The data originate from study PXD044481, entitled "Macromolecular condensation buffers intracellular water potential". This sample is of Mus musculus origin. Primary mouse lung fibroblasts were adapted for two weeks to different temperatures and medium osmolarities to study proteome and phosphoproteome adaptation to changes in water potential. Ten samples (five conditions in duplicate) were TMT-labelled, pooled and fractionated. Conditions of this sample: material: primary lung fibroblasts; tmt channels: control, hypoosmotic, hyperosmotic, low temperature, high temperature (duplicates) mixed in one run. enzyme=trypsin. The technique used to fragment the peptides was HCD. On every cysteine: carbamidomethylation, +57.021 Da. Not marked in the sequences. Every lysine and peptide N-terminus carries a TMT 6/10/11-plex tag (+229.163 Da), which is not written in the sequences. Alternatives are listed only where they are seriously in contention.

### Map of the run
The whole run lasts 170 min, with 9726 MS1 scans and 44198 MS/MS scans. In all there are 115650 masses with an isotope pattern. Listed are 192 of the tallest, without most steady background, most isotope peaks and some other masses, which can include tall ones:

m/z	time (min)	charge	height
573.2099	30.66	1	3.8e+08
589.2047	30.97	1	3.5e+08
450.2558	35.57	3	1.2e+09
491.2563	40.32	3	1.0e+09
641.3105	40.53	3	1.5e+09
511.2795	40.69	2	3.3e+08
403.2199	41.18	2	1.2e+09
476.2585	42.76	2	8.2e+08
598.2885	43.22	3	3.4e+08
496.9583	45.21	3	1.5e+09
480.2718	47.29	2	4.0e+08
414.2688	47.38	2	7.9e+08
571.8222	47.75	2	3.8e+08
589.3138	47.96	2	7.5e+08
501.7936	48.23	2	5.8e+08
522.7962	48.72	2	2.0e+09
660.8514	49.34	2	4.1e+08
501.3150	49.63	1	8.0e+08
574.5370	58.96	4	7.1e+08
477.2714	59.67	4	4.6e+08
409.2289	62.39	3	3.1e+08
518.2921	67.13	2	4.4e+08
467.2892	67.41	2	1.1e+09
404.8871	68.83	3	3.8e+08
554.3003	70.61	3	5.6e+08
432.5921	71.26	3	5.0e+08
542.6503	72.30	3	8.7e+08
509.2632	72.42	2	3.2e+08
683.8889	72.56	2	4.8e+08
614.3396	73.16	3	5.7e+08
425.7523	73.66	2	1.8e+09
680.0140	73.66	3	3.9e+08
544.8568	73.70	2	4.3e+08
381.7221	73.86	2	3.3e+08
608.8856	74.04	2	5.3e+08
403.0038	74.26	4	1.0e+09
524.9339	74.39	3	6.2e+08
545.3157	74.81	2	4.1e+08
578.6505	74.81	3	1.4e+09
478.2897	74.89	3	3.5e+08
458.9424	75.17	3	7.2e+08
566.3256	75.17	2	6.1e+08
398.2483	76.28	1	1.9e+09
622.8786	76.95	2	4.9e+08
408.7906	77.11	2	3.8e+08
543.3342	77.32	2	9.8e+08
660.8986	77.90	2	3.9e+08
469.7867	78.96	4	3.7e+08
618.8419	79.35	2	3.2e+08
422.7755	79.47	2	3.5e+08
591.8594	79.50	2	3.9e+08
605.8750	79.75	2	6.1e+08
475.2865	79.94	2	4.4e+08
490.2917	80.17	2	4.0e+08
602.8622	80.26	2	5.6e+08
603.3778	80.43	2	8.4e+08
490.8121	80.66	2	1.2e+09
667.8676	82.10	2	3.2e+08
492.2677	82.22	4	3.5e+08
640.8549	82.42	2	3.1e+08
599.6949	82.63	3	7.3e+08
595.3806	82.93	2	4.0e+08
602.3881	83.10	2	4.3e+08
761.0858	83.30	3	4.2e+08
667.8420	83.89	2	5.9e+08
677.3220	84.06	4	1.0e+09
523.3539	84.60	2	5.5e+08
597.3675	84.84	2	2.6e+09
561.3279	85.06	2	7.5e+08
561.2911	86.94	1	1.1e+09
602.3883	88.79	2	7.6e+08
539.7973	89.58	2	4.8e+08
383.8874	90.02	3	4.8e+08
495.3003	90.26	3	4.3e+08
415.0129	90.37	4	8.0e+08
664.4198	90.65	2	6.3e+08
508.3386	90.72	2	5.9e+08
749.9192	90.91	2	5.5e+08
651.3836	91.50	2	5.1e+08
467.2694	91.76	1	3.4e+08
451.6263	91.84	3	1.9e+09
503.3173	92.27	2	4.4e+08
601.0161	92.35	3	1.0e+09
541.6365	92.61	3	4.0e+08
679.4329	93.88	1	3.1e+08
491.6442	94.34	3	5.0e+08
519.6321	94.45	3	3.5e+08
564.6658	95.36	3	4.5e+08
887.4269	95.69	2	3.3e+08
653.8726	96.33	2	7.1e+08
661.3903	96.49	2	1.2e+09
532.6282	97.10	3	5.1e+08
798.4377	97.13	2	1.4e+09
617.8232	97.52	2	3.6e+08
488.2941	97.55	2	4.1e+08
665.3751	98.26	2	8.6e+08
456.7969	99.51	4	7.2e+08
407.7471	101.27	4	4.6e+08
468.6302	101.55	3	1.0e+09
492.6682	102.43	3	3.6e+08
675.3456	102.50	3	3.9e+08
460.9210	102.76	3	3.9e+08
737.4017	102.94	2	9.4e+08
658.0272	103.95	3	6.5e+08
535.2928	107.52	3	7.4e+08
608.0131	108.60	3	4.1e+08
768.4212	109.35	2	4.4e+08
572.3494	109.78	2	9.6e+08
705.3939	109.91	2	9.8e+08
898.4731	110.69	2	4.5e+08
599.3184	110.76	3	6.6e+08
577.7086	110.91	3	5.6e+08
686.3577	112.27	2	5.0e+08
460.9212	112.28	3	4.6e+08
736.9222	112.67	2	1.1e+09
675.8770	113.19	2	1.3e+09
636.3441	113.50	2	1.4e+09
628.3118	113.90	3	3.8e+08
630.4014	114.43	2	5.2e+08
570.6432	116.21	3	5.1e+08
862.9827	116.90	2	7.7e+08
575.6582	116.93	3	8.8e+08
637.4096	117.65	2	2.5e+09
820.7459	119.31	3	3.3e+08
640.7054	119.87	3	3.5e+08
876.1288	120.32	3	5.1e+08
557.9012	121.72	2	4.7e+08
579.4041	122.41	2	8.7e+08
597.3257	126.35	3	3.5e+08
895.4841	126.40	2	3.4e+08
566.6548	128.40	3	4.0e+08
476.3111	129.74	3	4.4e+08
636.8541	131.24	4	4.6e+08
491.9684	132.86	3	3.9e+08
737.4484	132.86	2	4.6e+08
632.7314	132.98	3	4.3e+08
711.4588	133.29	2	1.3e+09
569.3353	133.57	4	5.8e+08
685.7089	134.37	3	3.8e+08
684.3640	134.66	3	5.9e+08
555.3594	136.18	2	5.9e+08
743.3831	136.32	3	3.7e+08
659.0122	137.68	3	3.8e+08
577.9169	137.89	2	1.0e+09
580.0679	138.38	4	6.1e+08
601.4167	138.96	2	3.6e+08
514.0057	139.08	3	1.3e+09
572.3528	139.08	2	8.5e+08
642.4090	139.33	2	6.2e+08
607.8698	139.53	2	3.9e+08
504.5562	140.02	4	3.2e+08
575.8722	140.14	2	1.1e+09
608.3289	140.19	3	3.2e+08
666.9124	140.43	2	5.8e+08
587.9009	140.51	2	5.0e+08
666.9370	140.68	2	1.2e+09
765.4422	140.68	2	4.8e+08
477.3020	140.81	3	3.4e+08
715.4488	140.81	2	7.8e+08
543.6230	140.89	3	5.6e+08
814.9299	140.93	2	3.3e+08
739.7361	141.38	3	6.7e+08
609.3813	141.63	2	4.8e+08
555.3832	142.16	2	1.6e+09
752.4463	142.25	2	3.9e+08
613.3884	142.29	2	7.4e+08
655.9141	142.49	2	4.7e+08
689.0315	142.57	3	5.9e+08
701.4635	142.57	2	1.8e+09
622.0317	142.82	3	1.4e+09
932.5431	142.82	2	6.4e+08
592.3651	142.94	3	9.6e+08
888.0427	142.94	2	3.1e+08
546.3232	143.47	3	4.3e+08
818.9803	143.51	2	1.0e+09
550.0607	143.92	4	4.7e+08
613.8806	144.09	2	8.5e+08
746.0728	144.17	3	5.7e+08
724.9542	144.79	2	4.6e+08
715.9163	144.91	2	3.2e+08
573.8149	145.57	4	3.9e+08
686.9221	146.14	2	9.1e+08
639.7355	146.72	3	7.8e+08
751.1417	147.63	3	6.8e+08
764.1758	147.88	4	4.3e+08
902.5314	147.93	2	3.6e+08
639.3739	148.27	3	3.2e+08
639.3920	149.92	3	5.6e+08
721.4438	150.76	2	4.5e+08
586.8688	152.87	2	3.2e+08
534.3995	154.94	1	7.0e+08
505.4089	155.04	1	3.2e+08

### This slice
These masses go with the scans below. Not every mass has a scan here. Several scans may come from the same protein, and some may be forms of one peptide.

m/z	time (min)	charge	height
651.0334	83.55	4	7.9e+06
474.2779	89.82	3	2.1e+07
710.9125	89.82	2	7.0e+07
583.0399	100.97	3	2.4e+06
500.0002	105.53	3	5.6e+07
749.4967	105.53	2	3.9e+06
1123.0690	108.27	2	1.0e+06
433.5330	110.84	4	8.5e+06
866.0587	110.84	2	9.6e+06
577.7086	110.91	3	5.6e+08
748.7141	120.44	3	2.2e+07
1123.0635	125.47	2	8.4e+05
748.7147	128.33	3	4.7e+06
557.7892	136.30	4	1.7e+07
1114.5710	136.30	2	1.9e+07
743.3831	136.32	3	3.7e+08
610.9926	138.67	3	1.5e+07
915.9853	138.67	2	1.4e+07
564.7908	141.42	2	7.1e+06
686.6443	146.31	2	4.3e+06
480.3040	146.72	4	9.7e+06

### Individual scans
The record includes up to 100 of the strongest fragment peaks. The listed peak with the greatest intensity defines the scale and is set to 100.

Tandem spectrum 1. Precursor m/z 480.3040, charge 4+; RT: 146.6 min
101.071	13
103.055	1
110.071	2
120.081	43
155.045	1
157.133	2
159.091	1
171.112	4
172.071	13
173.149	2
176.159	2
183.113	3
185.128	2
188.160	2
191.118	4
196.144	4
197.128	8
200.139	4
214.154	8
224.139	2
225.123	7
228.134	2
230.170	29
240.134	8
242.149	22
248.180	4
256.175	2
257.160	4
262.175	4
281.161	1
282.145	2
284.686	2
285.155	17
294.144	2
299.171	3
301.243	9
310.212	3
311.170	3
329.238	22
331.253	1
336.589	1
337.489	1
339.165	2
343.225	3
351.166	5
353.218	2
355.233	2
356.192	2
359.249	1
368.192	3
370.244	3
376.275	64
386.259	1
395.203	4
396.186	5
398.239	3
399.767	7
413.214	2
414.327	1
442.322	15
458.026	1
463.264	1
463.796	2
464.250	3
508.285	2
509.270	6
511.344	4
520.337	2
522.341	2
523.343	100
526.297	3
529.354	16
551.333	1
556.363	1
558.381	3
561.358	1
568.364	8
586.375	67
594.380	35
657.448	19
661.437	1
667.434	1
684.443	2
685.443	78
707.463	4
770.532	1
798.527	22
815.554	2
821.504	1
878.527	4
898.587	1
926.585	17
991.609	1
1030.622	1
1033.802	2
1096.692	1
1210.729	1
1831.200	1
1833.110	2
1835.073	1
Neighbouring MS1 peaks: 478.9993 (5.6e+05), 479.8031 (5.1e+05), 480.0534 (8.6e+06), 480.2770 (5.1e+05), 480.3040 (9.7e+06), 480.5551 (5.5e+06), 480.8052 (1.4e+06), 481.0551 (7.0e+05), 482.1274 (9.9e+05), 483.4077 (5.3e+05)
Fragment ions: 376.275 (y1 +K); 523.343 (y2 +F); 262.175 (y2²⁺); 594.380 (y3 +A); 707.463 (y4 +I); 821.504 (y5 +N); 878.527 (y6 +G); 991.609 (y7 +L); 329.238 (b1 +V); 442.322 (b2 +I); 529.354 (b3 +S); 586.375 (b4 +G); 685.443 (b5 +V); 798.527 (b6 +L); 926.585 (b7 +Q); 1096.692 (b9 +LG); 1210.729 (b10 +N); 359.249 (y1-NH3); 511.344 (b3-H2O); 568.364 (b4-H2O); 667.434 (b5-H2O); 301.243 (a1); 414.327 (a2); 558.381 (a4); 657.448 (a5); 770.532 (a6); 898.587 (a7); 157.133 (internal-IA-CO); 171.112 (internal-LG); 172.071 (internal-GN); 185.128 (internal-IA); 200.139 (internal-NI-CO); 214.154 (internal-LQ-CO); 228.134 (internal-NI); 242.149 (internal-LQ); 285.155 (internal-LGN); 299.171 (internal-QLG); 355.233 (internal-LQL); 356.192 (internal-GNIA); 398.239 (internal-GVLQ); 413.214 (internal-QLGN); 101.071 (imm. Q); 120.081 (imm. F); 230.170 (cleaved tag)
Peptide: VISGVLQLGNIAFK isolated at M+1
Confidence: 99%

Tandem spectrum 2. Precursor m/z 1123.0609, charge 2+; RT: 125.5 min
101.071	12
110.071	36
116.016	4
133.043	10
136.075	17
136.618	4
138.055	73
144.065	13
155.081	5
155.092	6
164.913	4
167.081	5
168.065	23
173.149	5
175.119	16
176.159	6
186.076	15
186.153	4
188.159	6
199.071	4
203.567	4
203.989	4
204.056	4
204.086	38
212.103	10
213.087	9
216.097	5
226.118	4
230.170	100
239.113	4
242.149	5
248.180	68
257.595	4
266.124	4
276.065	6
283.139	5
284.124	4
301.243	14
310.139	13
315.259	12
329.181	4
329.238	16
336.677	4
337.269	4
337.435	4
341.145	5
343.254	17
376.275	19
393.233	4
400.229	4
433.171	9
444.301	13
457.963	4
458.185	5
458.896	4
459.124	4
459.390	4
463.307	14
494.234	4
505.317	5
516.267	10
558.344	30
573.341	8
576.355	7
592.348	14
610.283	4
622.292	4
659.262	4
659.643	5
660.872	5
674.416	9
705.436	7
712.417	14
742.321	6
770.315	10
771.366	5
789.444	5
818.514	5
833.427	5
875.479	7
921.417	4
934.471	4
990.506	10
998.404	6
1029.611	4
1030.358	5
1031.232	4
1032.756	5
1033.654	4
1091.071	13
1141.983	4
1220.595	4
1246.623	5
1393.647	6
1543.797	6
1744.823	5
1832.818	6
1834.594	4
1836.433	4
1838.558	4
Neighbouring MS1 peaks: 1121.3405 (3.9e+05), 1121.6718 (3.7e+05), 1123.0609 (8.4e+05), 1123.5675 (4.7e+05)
Fragment ions: 376.275 (y1 +K); 505.317 (y2 +E); 576.355 (y3 +A); 771.366 (y11²⁺); 343.254 (b1 +L); 444.301 (b2 +T); 573.341 (b3 +E); 833.427 (b5 +ME); 934.471 (b6 +T); 558.344 (y3-H2O); 315.259 (a1); 101.071 (imm. Q); 230.170 (cleaved tag)
Peptide: LTEMETMQSQ[Deamidated]LM[Oxidation]AEK
Confidence: 25%
Could also be: LTEMETMQ[Deamidated]SQLM[Oxidation]AEK - 20%; LTEMETM[Oxidation]QSQLMAEK isolated at M+1 - 10%; another sequence or form - 45%

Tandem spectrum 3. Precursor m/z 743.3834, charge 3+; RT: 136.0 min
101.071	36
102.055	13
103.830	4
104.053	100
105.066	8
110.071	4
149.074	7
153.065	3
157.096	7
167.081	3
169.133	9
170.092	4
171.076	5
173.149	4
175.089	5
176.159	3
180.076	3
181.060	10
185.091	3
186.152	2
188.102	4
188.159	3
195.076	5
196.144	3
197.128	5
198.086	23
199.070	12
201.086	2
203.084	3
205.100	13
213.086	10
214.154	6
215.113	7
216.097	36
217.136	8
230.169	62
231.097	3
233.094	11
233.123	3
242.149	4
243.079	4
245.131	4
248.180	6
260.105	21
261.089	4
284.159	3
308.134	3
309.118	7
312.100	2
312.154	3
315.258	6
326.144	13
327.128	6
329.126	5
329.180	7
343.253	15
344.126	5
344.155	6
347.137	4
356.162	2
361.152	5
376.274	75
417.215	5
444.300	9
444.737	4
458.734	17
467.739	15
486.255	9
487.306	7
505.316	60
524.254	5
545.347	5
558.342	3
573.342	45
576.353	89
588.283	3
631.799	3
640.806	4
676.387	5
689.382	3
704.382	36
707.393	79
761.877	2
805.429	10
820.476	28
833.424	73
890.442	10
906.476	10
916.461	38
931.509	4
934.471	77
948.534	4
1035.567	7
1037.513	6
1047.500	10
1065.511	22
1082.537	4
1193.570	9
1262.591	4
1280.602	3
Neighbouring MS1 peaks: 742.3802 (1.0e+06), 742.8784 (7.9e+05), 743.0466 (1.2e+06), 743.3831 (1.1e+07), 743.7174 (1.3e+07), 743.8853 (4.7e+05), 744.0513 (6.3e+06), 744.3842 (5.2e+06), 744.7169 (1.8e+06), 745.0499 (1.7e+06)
Fragment ions: 376.274 (y1 +K); 505.316 (y2 +E); 576.353 (y3 +A); 707.393 (y4 +M); 820.476 (y5 +L); 948.534 (y6 +Q); 1035.567 (y7 +S); 343.253 (b1 +L); 444.300 (b2 +T); 573.342 (b3 +E); 704.382 (b4 +M); 833.424 (b5 +E); 934.471 (b6 +T); 1065.511 (b7 +M); 1193.570 (b8 +Q); 1280.602 (b9 +S); 487.306 (y2-H2O); 558.342 (y3-H2O); 689.382 (y4-H2O); 931.509 (y6-NH3); 916.461 (b6-H2O); 1047.500 (b7-H2O); 1262.591 (b9-H2O); 315.258 (a1); 545.347 (a3); 676.387 (a4); 805.429 (a5); 906.476 (a6); 1037.513 (a7); 175.089 (internal-MA-CO); 188.102 (internal-QS-CO); 198.086 (internal-QS-H2O); 201.086 (internal-AE); 203.084 (internal-MA); 205.100 (internal-TM-CO); 213.086 (internal-TE-H2O); 214.154 (internal-QL-CO); 216.097 (internal-QS); 217.136 (internal-LM-CO); 231.097 (internal-TE); 233.094 (internal-TM); 242.149 (internal-QL); 243.079 (internal-EM-H2O); 245.131 (internal-LM); 260.105 (internal-MQ); 261.089 (internal-EM); 326.144 (internal-QSQ-H2O); 329.126 (internal-MQS-H2O); 329.180 (internal-SQL); 344.155 (internal-QSQ); 347.137 (internal-MQS); 361.152 (internal-TMQ); 101.071 (imm. Q); 102.055 (imm. E); 104.053 (imm. M); 230.169 (cleaved tag)
Peptide: LTEMETMQSQLMAEK
Confidence: 99%

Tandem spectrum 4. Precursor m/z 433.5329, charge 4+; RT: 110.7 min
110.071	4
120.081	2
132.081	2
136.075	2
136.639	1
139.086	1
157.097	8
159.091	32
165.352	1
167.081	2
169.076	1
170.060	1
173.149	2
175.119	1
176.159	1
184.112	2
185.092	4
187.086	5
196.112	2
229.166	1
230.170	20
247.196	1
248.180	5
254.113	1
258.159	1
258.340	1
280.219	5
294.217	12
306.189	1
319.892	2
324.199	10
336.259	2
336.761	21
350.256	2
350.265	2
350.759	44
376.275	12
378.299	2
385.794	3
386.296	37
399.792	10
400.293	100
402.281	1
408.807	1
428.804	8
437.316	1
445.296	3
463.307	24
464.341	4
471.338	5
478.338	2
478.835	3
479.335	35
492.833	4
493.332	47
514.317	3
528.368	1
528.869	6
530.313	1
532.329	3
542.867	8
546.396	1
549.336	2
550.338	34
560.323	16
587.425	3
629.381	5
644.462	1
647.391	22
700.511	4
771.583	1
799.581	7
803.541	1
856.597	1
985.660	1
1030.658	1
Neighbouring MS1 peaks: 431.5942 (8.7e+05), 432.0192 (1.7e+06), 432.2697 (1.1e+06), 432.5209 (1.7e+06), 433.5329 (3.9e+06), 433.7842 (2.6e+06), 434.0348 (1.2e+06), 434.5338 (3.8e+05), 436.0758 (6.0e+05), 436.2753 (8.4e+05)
Fragment ions: 376.275 (y1 +K); 463.307 (y2 +S); 550.338 (y3 +S); 647.391 (y4 +P); 324.199 (y4²⁺); 587.425 (b1 +K); 294.217 (b1²⁺); 700.511 (b2 +L); 350.759 (b2²⁺); 799.581 (b3 +V); 400.293 (b3²⁺); 985.660 (b4 +W); 493.332 (b4²⁺); 542.867 (b5²⁺ +V); 445.296 (y2-H2O); 532.329 (y3-H2O); 629.381 (y4-H2O); 771.583 (a3); 157.097 (internal-PS-CO); 167.081 (internal-PS-H2O); 185.092 (internal-PS); 159.091 (imm. W); 230.170 (cleaved tag)
Peptide: KLVWVPSSK
Confidence: 99%

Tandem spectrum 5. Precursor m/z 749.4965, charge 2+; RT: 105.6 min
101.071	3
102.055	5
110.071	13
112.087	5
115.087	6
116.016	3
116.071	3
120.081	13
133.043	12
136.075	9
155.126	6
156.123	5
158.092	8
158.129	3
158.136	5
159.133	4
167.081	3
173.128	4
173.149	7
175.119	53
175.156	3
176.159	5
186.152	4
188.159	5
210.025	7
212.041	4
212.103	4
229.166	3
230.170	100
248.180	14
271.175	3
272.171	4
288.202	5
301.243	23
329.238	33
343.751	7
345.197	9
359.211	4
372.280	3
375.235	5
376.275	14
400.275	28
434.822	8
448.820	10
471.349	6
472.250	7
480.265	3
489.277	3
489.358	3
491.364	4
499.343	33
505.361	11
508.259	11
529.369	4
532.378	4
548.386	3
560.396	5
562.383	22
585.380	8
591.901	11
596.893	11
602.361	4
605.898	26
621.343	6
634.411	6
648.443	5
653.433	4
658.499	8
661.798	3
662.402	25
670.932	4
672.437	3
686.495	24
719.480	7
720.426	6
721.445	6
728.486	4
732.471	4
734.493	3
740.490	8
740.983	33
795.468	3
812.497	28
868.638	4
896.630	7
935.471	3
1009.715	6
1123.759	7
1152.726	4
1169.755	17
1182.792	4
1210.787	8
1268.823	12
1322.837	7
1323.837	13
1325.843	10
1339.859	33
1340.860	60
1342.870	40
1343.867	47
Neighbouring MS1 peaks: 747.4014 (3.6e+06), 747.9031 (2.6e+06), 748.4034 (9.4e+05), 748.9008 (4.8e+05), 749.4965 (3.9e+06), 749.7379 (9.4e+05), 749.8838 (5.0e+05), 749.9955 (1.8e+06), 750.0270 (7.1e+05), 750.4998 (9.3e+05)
Fragment ions: 175.119 (y1 +R); 288.202 (y2 +I); 375.235 (y3 +S); 489.277 (y4 +N); 602.361 (y5 +L); 812.497 (y7 +PL); 1169.755 (y8 +K); 585.380 (y8²⁺); 329.238 (b1 +V); 686.495 (b2 +K); 896.630 (b4 +PL); 448.820 (b4²⁺); 1009.715 (b5 +L); 505.361 (b5²⁺); 1123.759 (b6 +N); 562.383 (b6²⁺); 1210.787 (b7 +S); 605.898 (b7²⁺); 158.092 (y1-NH3); 271.175 (y2-NH3); 472.250 (y4-NH3); 795.468 (y7-NH3); 1152.726 (y8-NH3); 596.893 (b7-H2O²⁺); 653.433 (b8-H2O²⁺); 301.243 (a1); 658.499 (a2); 868.638 (a4); 1182.792 (a7); 740.490 (parent-H2O²⁺); 740.983 (parent-NH3²⁺); 112.087 (imm. R-NH3); 230.170 (cleaved tag)
Peptide: VKPLLNSIR
Confidence: 99%

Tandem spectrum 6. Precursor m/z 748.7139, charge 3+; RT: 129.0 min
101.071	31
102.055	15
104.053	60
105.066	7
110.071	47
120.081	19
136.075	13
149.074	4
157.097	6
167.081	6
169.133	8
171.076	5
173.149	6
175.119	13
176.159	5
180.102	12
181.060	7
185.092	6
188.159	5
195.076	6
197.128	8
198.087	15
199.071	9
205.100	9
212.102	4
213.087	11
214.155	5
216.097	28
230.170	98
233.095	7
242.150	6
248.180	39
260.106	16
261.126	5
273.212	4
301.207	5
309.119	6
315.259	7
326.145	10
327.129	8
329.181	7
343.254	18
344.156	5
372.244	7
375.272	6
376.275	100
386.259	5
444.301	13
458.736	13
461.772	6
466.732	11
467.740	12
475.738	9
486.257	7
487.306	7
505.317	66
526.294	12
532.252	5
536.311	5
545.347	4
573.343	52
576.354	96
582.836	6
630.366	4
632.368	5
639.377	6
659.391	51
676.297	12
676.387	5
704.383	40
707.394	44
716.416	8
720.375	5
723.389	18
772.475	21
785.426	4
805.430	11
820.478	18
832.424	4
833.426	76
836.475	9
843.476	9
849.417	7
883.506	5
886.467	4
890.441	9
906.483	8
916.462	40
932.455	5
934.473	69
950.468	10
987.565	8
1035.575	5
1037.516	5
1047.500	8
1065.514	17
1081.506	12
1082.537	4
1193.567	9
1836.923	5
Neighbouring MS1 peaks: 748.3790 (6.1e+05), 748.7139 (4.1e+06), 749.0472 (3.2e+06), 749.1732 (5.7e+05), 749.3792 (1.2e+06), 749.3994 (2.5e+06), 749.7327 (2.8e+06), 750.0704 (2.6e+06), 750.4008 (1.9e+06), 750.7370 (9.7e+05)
Compared with scan 3, the neutral mass is about 15.99 Da heavier. Recurring here: that scan's b4, b5, b6, b7, b8, y1, y2 and y3. Moved by the same mass: that scan's y4 to 723.389, y5 to 836.475.
Fragment ions: 376.275 (y1 +K); 505.317 (y2 +E); 576.354 (y3 +A); 723.389 (y4 +M[Oxidation]); 836.475 (y5 +L); 343.254 (b1 +L); 444.301 (b2 +T); 573.343 (b3 +E); 704.383 (b4 +M); 833.426 (b5 +E); 934.473 (b6 +T); 1065.514 (b7 +M); 1193.567 (b8 +Q); 487.306 (y2-H2O); 659.391 (y4-CH4SO); 772.475 (y5-CH4SO); 987.565 (y7-CH4SO); 916.462 (b6-H2O); 1047.500 (b7-H2O); 315.259 (a1); 545.347 (a3); 676.387 (a4); 805.430 (a5); 906.483 (a6); 1037.516 (a7); 198.087 (internal-QS-H2O); 205.100 (internal-TM-CO); 214.155 (internal-QL-CO); 216.097 (internal-QS); 233.095 (internal-TM); 242.150 (internal-QL); 260.106 (internal-MQ); 261.126 (internal-LM[Oxidation]); 326.145 (internal-QSQ-H2O); 329.181 (internal-SQL); 344.156 (internal-QSQ); 101.071 (imm. Q); 102.055 (imm. E); 104.053 (imm. M); 230.170 (cleaved tag)
Peptide: LTEMETMQSQLM[Oxidation]AEK
Confidence: 70%
Could also be: LTEMETM[Oxidation]QSQLMAEK - 25%
The fragments leave the site open.

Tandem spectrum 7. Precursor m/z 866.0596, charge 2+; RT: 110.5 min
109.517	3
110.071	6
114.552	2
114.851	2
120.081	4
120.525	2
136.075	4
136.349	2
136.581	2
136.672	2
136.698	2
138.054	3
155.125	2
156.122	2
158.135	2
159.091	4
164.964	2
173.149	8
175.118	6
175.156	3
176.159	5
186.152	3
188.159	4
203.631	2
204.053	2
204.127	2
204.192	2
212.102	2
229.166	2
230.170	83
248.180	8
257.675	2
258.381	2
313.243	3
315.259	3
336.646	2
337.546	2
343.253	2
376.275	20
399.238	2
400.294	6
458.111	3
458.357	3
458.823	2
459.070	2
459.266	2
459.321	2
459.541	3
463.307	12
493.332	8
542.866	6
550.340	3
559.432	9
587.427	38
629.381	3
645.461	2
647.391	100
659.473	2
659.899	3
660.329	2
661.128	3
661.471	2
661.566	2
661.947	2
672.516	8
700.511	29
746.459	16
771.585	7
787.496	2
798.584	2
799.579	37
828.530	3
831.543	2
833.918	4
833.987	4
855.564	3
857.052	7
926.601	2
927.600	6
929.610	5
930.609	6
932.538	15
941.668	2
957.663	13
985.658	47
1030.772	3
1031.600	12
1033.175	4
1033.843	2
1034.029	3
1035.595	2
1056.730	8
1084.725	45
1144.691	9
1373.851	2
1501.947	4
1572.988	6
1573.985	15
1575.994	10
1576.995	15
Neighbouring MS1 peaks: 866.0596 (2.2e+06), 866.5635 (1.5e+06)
Same neutral mass as scan 4, in a different charge state and at about the same time. The peaks in common include that scan's b3, b4, b4²⁺, b5²⁺, y1, y2, y3 and y4.
Fragment ions: 376.275 (y1 +K); 463.307 (y2 +S); 550.340 (y3 +S); 647.391 (y4 +P); 746.459 (y5 +V); 932.538 (y6 +W); 1031.600 (y7 +V); 1144.691 (y8 +L); 587.427 (b1 +K); 700.511 (b2 +L); 799.579 (b3 +V); 985.658 (b4 +W); 493.332 (b4²⁺); 1084.725 (b5 +V); 542.866 (b5²⁺); 629.381 (y4-H2O); 559.432 (a1); 672.516 (a2); 771.585 (a3); 957.663 (a4); 1056.730 (a5); 857.052 (parent-H2O²⁺); 399.238 (internal-LVW); 159.091 (imm. W); 230.170 (cleaved tag)
Peptide: KLVWVPSSK
Confidence: 99%

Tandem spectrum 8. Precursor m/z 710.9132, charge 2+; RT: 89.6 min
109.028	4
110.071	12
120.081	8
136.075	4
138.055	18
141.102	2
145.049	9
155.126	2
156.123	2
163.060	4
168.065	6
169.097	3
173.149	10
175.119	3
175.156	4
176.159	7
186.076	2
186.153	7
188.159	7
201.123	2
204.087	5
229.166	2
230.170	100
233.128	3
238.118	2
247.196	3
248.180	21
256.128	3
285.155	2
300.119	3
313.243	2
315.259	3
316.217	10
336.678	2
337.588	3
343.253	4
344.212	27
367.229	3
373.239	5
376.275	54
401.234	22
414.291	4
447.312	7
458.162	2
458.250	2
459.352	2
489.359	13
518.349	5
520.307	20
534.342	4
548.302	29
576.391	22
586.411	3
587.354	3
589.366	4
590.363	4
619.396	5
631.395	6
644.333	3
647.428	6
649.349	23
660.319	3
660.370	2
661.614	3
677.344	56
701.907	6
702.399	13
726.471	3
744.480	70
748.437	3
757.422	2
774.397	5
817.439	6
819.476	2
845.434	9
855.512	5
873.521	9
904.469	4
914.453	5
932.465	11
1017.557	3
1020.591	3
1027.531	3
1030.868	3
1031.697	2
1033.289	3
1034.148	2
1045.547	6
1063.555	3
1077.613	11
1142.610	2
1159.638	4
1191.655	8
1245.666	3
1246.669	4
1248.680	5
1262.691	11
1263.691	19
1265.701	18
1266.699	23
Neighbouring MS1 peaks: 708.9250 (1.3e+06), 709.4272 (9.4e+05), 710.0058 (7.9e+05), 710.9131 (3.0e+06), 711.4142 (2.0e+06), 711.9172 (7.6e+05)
Fragment ions: 376.275 (y1 +K); 489.359 (y2 +L); 576.391 (y3 +S); 647.428 (y4 +A); 744.480 (y5 +P); 873.521 (y6 +E); 1020.591 (y7 +F); 1077.613 (y8 +G); 344.212 (b1 +N); 401.234 (b2 +G); 548.302 (b3 +F); 677.344 (b4 +E); 774.397 (b5 +P); 845.434 (b6 +A); 932.465 (b7 +S); 1045.547 (b8 +L); 726.471 (y5-H2O); 855.512 (y6-H2O); 660.319 (b4-NH3); 914.453 (b7-H2O); 1027.531 (b8-H2O); 316.217 (a1); 373.239 (a2); 520.307 (a3); 649.349 (a4); 817.439 (a6); 904.469 (a7); 1017.557 (a8); 701.907 (parent-H2O²⁺); 702.399 (parent-NH3²⁺); 141.102 (internal-PA-CO); 169.097 (internal-PA); 201.123 (internal-SL); 238.118 (internal-PAS-H2O); 256.128 (internal-PAS); 120.081 (imm. F); 230.170 (cleaved tag)
Peptide: NGFEPASLK
Confidence: 99%

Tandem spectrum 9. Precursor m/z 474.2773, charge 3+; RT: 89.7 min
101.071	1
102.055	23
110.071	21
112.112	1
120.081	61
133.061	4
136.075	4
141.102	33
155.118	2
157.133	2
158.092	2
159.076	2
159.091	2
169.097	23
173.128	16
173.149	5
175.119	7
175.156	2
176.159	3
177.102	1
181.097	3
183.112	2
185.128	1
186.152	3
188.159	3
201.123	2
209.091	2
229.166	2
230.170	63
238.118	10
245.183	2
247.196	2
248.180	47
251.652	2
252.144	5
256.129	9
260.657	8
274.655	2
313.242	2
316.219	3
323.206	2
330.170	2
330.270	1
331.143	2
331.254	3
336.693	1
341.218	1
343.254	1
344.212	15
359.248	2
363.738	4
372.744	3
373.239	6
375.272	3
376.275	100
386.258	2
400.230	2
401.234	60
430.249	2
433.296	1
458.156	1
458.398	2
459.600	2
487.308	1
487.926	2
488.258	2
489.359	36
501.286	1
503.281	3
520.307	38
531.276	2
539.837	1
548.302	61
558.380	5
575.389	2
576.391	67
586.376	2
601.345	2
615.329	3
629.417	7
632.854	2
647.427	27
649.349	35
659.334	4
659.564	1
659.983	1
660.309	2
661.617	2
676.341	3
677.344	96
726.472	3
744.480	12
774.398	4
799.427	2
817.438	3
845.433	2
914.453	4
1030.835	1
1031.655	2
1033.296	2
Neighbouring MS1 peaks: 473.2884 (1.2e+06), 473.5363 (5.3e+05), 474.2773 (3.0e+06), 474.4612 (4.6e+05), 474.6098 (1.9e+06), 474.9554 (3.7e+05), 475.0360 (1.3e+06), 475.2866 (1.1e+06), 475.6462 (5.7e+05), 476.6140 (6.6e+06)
Same neutral mass as scan 8, at another charge and at about the same time. The peaks in common include that scan's b4, b5, b6, y1, y2, y3, y4 and y5.
Fragment ions: 376.275 (y1 +K); 489.359 (y2 +L); 245.183 (y2²⁺); 576.391 (y3 +S); 647.427 (y4 +A); 744.480 (y5 +P); 372.744 (y5²⁺); 344.212 (b1 +N); 401.234 (b2 +G); 548.302 (b3 +F); 677.344 (b4 +E); 774.398 (b5 +P); 845.433 (b6 +A); 359.248 (y1-NH3); 558.380 (y3-H2O); 629.417 (y4-H2O); 726.472 (y5-H2O); 363.738 (y5-H2O²⁺); 531.276 (b3-NH3); 659.334 (b4-H2O); 914.453 (b7-H2O); 316.219 (a1); 373.239 (a2); 520.307 (a3); 649.349 (a4); 817.438 (a6); 141.102 (internal-PA-CO); 159.076 (internal-AS); 169.097 (internal-PA); 173.128 (internal-SL-CO); 183.112 (internal-SL-H2O); 201.123 (internal-SL); 238.118 (internal-PAS-H2O); 256.129 (internal-PAS); 102.055 (imm. E); 120.081 (imm. F); 230.170 (cleaved tag)
Peptide: NGFEPASLK
Confidence: 99%

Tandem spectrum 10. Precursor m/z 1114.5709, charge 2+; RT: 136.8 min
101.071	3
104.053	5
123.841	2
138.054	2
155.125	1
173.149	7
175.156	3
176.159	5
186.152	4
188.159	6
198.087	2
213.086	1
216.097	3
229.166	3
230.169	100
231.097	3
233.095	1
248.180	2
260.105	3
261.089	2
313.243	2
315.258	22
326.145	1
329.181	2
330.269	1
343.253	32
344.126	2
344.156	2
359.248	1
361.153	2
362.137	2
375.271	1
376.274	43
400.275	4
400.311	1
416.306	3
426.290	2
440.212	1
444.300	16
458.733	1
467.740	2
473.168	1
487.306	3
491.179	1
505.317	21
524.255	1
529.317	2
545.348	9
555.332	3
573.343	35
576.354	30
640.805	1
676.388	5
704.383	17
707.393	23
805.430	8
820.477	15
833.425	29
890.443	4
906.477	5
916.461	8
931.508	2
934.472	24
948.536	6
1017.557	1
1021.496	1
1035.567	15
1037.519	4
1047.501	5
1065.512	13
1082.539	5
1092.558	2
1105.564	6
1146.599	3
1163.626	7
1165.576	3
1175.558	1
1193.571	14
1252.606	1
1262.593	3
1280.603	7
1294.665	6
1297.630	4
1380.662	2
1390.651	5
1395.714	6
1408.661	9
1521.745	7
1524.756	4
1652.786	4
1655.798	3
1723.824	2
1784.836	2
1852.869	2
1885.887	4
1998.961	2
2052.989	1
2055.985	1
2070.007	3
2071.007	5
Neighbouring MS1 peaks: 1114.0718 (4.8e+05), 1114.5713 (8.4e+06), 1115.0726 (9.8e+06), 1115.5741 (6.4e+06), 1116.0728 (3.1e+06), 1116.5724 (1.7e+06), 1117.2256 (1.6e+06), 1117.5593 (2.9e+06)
Same neutral mass as scan 3, at another charge. The peaks in common include that scan's b9, y1, y2, y3, y4, y5, y6 and y7.
Fragment ions: 376.274 (y1 +K); 505.317 (y2 +E); 576.354 (y3 +A); 707.393 (y4 +M); 820.477 (y5 +L); 948.536 (y6 +Q); 1035.567 (y7 +S); 1163.626 (y8 +Q); 1294.665 (y9 +M); 1395.714 (y10 +T); 1524.756 (y11 +E); 1655.798 (y12 +M); 1784.836 (y13 +E); 1885.887 (y14 +T); 343.253 (b1 +L); 444.300 (b2 +T); 573.343 (b3 +E); 704.383 (b4 +M); 833.425 (b5 +E); 934.472 (b6 +T); 1065.512 (b7 +M); 1193.571 (b8 +Q); 1280.603 (b9 +S); 1408.661 (b10 +Q); 1521.745 (b11 +L); 1652.786 (b12 +M); 1723.824 (b13 +A); 1852.869 (b14 +E); 359.248 (y1-NH3); 487.306 (y2-H2O); 931.508 (y6-NH3); 1017.557 (y7-H2O); 1146.599 (y8-NH3); 426.290 (b2-H2O); 555.332 (b3-H2O); 916.461 (b6-H2O); 1047.501 (b7-H2O); 1175.558 (b8-H2O); 1262.593 (b9-H2O); 1390.651 (b10-H2O); 315.258 (a1); 416.306 (a2); 545.348 (a3); 676.388 (a4); 805.430 (a5); 906.477 (a6); 1037.519 (a7); 1165.576 (a8); 1252.606 (a9); 1380.662 (a10); 1105.564 (parent-H2O²⁺); 198.087 (internal-QS-H2O); 213.086 (internal-TE-H2O); 216.097 (internal-QS); 231.097 (internal-TE); 233.095 (internal-TM); 260.105 (internal-MQ); 261.089 (internal-EM); 326.145 (internal-QSQ-H2O); 329.181 (internal-SQL); 344.126 (internal-TEM-H2O); 344.156 (internal-QSQ); 361.153 (internal-TMQ); 362.137 (internal-TEM); 491.179 (internal-TEME); 101.071 (imm. Q); 104.053 (imm. M); 230.169 (cleaved tag)
Peptide: LTEMETMQSQLMAEK
Confidence: 99%

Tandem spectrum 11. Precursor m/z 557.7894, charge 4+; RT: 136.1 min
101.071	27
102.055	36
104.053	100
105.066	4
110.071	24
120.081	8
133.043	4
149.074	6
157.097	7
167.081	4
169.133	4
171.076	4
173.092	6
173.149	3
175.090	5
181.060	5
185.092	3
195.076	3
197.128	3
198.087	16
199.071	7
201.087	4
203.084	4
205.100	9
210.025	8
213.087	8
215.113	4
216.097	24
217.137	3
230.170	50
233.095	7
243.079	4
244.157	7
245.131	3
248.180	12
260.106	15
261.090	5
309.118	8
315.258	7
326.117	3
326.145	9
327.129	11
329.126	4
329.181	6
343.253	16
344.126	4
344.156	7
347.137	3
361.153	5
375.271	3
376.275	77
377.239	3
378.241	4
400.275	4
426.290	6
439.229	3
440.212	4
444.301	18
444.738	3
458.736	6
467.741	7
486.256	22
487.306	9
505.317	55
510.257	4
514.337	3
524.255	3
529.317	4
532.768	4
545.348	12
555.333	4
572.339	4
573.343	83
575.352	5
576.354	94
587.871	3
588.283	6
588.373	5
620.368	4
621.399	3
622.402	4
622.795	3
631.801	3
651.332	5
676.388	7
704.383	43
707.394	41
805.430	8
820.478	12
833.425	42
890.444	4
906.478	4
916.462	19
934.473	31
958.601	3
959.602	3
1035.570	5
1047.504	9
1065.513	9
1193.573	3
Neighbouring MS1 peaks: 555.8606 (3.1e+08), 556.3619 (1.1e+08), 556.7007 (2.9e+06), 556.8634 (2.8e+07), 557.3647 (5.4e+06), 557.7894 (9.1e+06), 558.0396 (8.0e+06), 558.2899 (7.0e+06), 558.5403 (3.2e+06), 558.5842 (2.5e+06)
The same neutral mass as scan 3, at another charge and at about the same time. Recurring here: scan 3's b7, b8, y1, y2, y3, y4, y5 and y7.
Fragment ions: 376.275 (y1 +K); 505.317 (y2 +E); 576.354 (y3 +A); 707.394 (y4 +M); 820.478 (y5 +L); 1035.570 (y7 +SQ); 343.253 (b1 +L); 444.301 (b2 +T); 573.343 (b3 +E); 704.383 (b4 +M); 833.425 (b5 +E); 934.473 (b6 +T); 1065.513 (b7 +M); 1193.573 (b8 +Q); 487.306 (y2-H2O); 244.157 (y2-H2O²⁺); 426.290 (b2-H2O); 555.333 (b3-H2O); 916.462 (b6-H2O); 1047.504 (b7-H2O); 315.258 (a1); 545.348 (a3); 676.388 (a4); 805.430 (a5); 906.478 (a6); 173.092 (internal-AE-CO); 175.090 (internal-MA-CO); 198.087 (internal-QS-H2O); 201.087 (internal-AE); 203.084 (internal-MA); 205.100 (internal-TM-CO); 216.097 (internal-QS); 217.137 (internal-LM-CO); 233.095 (internal-TM); 243.079 (internal-EM-H2O); 245.131 (internal-LM); 260.106 (internal-MQ); 261.090 (internal-EM); 326.145 (internal-QSQ-H2O); 329.126 (internal-MQS-H2O); 329.181 (internal-SQL); 344.156 (internal-QSQ); 347.137 (internal-MQS); 361.153 (internal-TMQ); 101.071 (imm. Q); 102.055 (imm. E); 104.053 (imm. M); 230.170 (cleaved tag)
Peptide: LTEMETMQSQLMAEK
Confidence: 99%

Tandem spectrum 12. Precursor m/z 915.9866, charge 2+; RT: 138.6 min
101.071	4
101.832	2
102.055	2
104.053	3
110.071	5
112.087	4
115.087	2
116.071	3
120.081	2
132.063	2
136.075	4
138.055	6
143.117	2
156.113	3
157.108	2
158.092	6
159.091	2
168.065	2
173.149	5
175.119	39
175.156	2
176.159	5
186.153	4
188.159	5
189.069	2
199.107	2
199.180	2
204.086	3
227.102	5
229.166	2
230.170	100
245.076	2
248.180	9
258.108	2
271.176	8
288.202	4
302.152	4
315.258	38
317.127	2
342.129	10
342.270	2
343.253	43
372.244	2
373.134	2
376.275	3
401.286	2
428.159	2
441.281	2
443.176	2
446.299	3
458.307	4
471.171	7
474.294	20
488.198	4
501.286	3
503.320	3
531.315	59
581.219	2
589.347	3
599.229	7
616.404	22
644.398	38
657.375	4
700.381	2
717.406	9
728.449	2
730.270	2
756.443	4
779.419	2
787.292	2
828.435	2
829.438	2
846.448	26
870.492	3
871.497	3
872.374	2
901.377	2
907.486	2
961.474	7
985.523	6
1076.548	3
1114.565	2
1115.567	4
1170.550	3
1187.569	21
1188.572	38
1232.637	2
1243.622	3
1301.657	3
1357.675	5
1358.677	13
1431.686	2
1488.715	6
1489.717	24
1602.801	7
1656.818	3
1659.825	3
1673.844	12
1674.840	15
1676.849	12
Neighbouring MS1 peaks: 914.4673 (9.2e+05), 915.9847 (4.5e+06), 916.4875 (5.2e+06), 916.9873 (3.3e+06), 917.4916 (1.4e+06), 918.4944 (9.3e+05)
Fragment ions: 175.119 (y1 +R); 288.202 (y2 +L); 401.286 (y3 +L); 458.307 (y4 +G); 589.347 (y5 +M); 717.406 (y6 +Q); 846.448 (y7 +E); 961.474 (y8 +D); 1187.569 (y10 +PE); 1357.675 (y12 +GI); 1488.715 (y13 +M); 343.253 (b1 +I); 474.294 (b2 +M); 531.315 (b3 +G); 644.398 (b4 +I); 870.492 (b6 +PE); 985.523 (b7 +D); 1114.565 (b8 +E); 157.108 (y1-H2O); 158.092 (y1-NH3); 271.176 (y2-NH3); 441.281 (y4-NH3); 700.381 (y6-NH3); 828.435 (y7-H2O); 1170.550 (y10-NH3); 315.258 (a1); 446.299 (a2); 503.320 (a3); 616.404 (a4); 189.069 (internal-MG); 199.107 (internal-PE-CO); 227.102 (internal-PE); 245.076 (internal-ED); 258.108 (internal-EQ); 302.152 (internal-MGI); 317.127 (internal-QMG); 342.129 (internal-PED); 373.134 (internal-DEQ); 471.171 (internal-PEDE); 599.229 (internal-PEDEQ); 730.270 (internal-PEDEQM); 101.071 (imm. Q); 102.055 (imm. E); 104.053 (imm. M); 112.087 (imm. R-NH3); 230.170 (cleaved tag); 871.497 (b6 isotope)
Peptide: IMGIPEDEQMGLLR
Confidence: 99%

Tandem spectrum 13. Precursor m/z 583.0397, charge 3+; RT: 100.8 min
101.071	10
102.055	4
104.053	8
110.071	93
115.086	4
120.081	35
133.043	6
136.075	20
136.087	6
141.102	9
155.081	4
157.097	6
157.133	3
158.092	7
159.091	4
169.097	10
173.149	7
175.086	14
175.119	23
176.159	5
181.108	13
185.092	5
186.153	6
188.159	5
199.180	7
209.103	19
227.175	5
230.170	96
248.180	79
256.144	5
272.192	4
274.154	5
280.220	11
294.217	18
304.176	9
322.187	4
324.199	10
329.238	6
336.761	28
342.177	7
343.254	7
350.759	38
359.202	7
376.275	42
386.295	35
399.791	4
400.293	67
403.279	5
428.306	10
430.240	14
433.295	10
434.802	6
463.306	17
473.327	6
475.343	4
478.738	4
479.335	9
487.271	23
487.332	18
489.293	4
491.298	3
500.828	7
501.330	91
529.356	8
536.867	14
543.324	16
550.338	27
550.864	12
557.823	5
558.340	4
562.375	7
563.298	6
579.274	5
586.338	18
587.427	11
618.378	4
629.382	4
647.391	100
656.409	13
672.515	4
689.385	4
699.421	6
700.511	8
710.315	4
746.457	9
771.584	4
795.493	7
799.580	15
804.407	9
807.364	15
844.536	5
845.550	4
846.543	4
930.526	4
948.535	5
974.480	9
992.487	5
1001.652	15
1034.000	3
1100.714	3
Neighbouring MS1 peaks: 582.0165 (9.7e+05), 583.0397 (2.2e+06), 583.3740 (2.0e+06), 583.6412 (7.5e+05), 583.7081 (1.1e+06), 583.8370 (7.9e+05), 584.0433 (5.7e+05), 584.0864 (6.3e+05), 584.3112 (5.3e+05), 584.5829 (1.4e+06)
Against scan 7, the neutral mass is about 15.99 Da heavier. Shared peaks include that scan's b1, b2, b3, y1, y2, y3, y4 and y5. Moved by the same mass, divided by the ion's charge: that scan's b4 to 1001.652, b4²⁺ to 501.330, b5 to 1100.714, b5²⁺ to 550.864, y6 to 948.535.
Fragment ions: 376.275 (y1 +K); 463.306 (y2 +S); 550.338 (y3 +S); 647.391 (y4 +P); 324.199 (y4²⁺); 746.457 (y5 +V); 948.535 (y6 +W[Oxidation]); 587.427 (b1 +K); 294.217 (b1²⁺); 700.511 (b2 +L); 350.759 (b2²⁺); 799.580 (b3 +V); 400.293 (b3²⁺); 1001.652 (b4 +W[Oxidation]); 501.330 (b4²⁺); 1100.714 (b5 +V); 550.864 (b5²⁺); 629.382 (y4-H2O); 930.526 (y6-H2O); 672.515 (a2); 771.584 (a3); 159.091 (imm. W); 230.170 (cleaved tag)
Peptide: KLVW[Oxidation]VPSSK
Confidence: 90%

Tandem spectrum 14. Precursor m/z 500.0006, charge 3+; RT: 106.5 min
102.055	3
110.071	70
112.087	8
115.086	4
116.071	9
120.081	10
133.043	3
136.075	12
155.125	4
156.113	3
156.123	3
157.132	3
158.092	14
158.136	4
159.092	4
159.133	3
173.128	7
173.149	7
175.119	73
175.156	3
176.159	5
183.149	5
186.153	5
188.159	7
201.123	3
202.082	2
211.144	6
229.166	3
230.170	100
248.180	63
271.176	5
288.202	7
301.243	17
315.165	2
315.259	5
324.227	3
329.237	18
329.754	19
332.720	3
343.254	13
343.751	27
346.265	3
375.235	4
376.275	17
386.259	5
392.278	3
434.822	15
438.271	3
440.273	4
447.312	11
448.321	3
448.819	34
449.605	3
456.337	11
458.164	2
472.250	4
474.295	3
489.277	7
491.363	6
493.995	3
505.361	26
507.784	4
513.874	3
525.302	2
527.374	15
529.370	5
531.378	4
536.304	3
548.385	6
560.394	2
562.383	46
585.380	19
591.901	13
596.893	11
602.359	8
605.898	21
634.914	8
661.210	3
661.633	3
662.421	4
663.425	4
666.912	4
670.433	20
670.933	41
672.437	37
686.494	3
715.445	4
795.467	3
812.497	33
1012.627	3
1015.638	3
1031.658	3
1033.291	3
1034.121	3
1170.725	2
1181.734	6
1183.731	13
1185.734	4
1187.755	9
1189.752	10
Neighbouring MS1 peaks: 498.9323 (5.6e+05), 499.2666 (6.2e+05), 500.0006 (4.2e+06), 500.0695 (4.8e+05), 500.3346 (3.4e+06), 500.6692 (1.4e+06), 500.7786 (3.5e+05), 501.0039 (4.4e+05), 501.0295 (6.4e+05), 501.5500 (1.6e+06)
Same neutral mass as scan 5, at another charge. Recurring here: scan 5's b7²⁺, y1, y2, y3, y4, y5, y7 and y8²⁺.
Fragment ions: 175.119 (y1 +R); 288.202 (y2 +I); 375.235 (y3 +S); 489.277 (y4 +N); 602.359 (y5 +L); 715.445 (y6 +L); 812.497 (y7 +P); 585.380 (y8²⁺ +K); 329.237 (b1 +V); 686.494 (b2 +K); 343.751 (b2²⁺); 392.278 (b3²⁺ +P); 448.819 (b4²⁺ +L); 505.361 (b5²⁺ +L); 562.383 (b6²⁺ +N); 605.898 (b7²⁺ +S); 158.092 (y1-NH3); 271.176 (y2-NH3); 472.250 (y4-NH3); 795.467 (y7-NH3); 596.893 (b7-H2O²⁺); 301.243 (a1); 493.995 (parent-H2O³⁺); 315.165 (internal-LNS); 324.227 (internal-PLL); 438.271 (internal-PLLN); 525.302 (internal-PLLNS); 112.087 (imm. R-NH3); 230.170 (cleaved tag)
Peptide: VKPLLNSIR
Confidence: 99%

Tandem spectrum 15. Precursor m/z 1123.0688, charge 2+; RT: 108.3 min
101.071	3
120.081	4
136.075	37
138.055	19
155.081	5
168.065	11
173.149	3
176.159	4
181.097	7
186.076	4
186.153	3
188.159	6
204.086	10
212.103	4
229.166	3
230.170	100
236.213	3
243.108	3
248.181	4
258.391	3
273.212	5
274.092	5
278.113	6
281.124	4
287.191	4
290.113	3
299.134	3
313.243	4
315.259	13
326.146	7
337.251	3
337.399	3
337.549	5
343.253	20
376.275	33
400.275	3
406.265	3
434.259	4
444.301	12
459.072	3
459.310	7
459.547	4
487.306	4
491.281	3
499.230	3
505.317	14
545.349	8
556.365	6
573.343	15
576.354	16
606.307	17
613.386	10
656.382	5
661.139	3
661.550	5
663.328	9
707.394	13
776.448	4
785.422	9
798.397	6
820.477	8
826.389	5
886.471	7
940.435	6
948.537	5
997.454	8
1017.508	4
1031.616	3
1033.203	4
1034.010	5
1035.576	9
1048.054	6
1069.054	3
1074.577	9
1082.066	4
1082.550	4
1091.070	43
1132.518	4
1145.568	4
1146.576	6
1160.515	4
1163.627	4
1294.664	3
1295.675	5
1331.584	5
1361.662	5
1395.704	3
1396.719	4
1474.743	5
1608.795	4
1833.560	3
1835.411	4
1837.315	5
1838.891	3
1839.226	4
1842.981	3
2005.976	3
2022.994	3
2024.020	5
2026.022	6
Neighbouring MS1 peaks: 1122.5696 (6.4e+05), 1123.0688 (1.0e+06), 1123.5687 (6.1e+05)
Fragment ions: 376.275 (y1 +K); 505.317 (y2 +E); 576.354 (y3 +A); 707.394 (y4 +M); 820.477 (y5 +L); 948.537 (y6 +Q); 1035.576 (y7 +S); 1163.627 (y8 +Q); 1294.664 (y9 +M); 1395.704 (y10 +T); 343.253 (b1 +L); 444.301 (b2 +T); 573.343 (b3 +E); 487.306 (y2-H2O); 656.382 (b4-CH4SO); 785.422 (b5-CH4SO); 886.471 (b6-CH4SO); 1017.508 (b7-CH4SO); 1145.568 (b8-CH4SO); 315.259 (a1); 545.349 (a3); 101.071 (imm. Q); 230.170 (cleaved tag); 1146.576 (b8-CH4SO isotope); 1295.675 (y9 isotope); 1396.719 (y10 isotope)
Peptide: LTEM[Oxidation]ETMQSQLMAEK isolated at M+1
Confidence: 95%

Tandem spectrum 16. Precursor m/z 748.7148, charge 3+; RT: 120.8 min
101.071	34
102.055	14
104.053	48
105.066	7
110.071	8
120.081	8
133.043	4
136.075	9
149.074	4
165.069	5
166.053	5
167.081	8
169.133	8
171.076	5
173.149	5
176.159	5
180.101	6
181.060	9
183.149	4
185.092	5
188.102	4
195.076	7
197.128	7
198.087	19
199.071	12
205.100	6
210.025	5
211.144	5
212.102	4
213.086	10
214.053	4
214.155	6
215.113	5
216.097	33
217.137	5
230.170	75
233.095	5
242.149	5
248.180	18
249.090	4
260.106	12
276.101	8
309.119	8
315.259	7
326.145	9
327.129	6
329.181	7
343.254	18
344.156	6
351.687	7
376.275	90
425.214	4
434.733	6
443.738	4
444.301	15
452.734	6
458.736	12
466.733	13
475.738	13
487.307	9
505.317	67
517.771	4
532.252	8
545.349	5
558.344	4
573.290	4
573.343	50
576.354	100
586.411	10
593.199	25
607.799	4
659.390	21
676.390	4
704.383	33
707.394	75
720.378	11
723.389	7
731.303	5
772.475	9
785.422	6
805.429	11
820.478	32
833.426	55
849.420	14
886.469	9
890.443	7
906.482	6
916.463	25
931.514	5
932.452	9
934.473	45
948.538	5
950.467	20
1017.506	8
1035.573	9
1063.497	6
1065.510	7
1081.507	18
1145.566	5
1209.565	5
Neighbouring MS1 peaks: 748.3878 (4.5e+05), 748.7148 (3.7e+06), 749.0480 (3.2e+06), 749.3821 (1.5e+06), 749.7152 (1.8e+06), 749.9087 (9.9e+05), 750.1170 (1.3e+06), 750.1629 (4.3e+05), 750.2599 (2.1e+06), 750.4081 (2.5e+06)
Compared with scan 11, the neutral mass is about 15.99 Da heavier. The peaks in common include that scan's b2, b3, y1, y2, y3, y4, y5 and y7. Moved by the same mass: that scan's b4 to 720.378, b5 to 849.420, b6 to 950.467, b7 to 1081.507, b8 to 1209.565.
Fragment ions: 376.275 (y1 +K); 505.317 (y2 +E); 576.354 (y3 +A); 707.394 (y4 +M); 820.478 (y5 +L); 948.538 (y6 +Q); 1035.573 (y7 +S); 343.254 (b1 +L); 444.301 (b2 +T); 573.343 (b3 +E); 720.378 (b4 +M[Oxidation]); 849.420 (b5 +E); 950.467 (b6 +T); 1081.507 (b7 +M); 1209.565 (b8 +Q); 487.307 (y2-H2O); 558.344 (y3-H2O); 931.514 (y6-NH3); 785.422 (b5-CH4SO); 886.469 (b6-CH4SO); 932.452 (b6-H2O); 1017.506 (b7-CH4SO); 1063.497 (b7-H2O); 1145.566 (b8-CH4SO); 315.259 (a1); 545.349 (a3); 188.102 (internal-QS-CO); 198.087 (internal-QS-H2O); 205.100 (internal-TM-CO); 214.155 (internal-QL-CO); 216.097 (internal-QS); 233.095 (internal-TM); 242.149 (internal-QL); 260.106 (internal-MQ); 326.145 (internal-QSQ-H2O); 329.181 (internal-SQL); 344.156 (internal-QSQ); 101.071 (imm. Q); 102.055 (imm. E); 104.053 (imm. M); 230.170 (cleaved tag)
Peptide: LTEM[Oxidation]ETMQSQLMAEK
Confidence: 80%
Could also be: LTEMETM[Oxidation]QSQLMAEK - 20%
The fragments leave the site open.

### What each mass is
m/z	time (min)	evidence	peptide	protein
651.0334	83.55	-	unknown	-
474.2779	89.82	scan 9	NGFEPASLK	Myh9
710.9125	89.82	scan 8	NGFEPASLK	Myh9
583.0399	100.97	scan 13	KLVW[Oxidation]VPSSK	Myh9
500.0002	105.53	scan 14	VKPLLNSIR	Myh9
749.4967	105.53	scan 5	VKPLLNSIR	Myh9
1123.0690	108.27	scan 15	LTEM[Oxidation]ETMQSQLMAEK isolated at M+1	Myh9
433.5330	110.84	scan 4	KLVWVPSSK	Myh9
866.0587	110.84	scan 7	KLVWVPSSK	Myh9
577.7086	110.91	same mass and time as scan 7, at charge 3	KLVWVPSSK	Myh9
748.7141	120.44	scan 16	LTEM[Oxidation]ETMQSQLMAEK (site uncertain)	Myh9
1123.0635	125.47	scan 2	LTEMETMQSQ[Deamidated]LM[Oxidation]AEK (only a guess)	Myh9, if the peptide is right
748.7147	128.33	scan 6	LTEMETMQSQLM[Oxidation]AEK (site uncertain)	Myh9
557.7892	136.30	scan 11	LTEMETMQSQLMAEK	Myh9
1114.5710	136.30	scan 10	LTEMETMQSQLMAEK	Myh9
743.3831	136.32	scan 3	LTEMETMQSQLMAEK	Myh9
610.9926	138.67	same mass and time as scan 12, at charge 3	IMGIPEDEQMGLLR	Myh9
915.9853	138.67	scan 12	IMGIPEDEQMGLLR	Myh9
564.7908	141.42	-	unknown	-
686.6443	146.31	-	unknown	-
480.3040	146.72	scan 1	VISGVLQLGNIAFK isolated at M+1	Myh9

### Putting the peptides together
- Scans 1, 3, 4, 5, 6, 7, 8, 9, 10, 11, 12, 13, 14, 15 and 16: 6 peptides of Myosin-9 (Myh9, Q8VDD5). These scans cover residues 30-47, 328-355, 834-842 and 868-882 of its 1960 residues. Scan 2 may belong here too.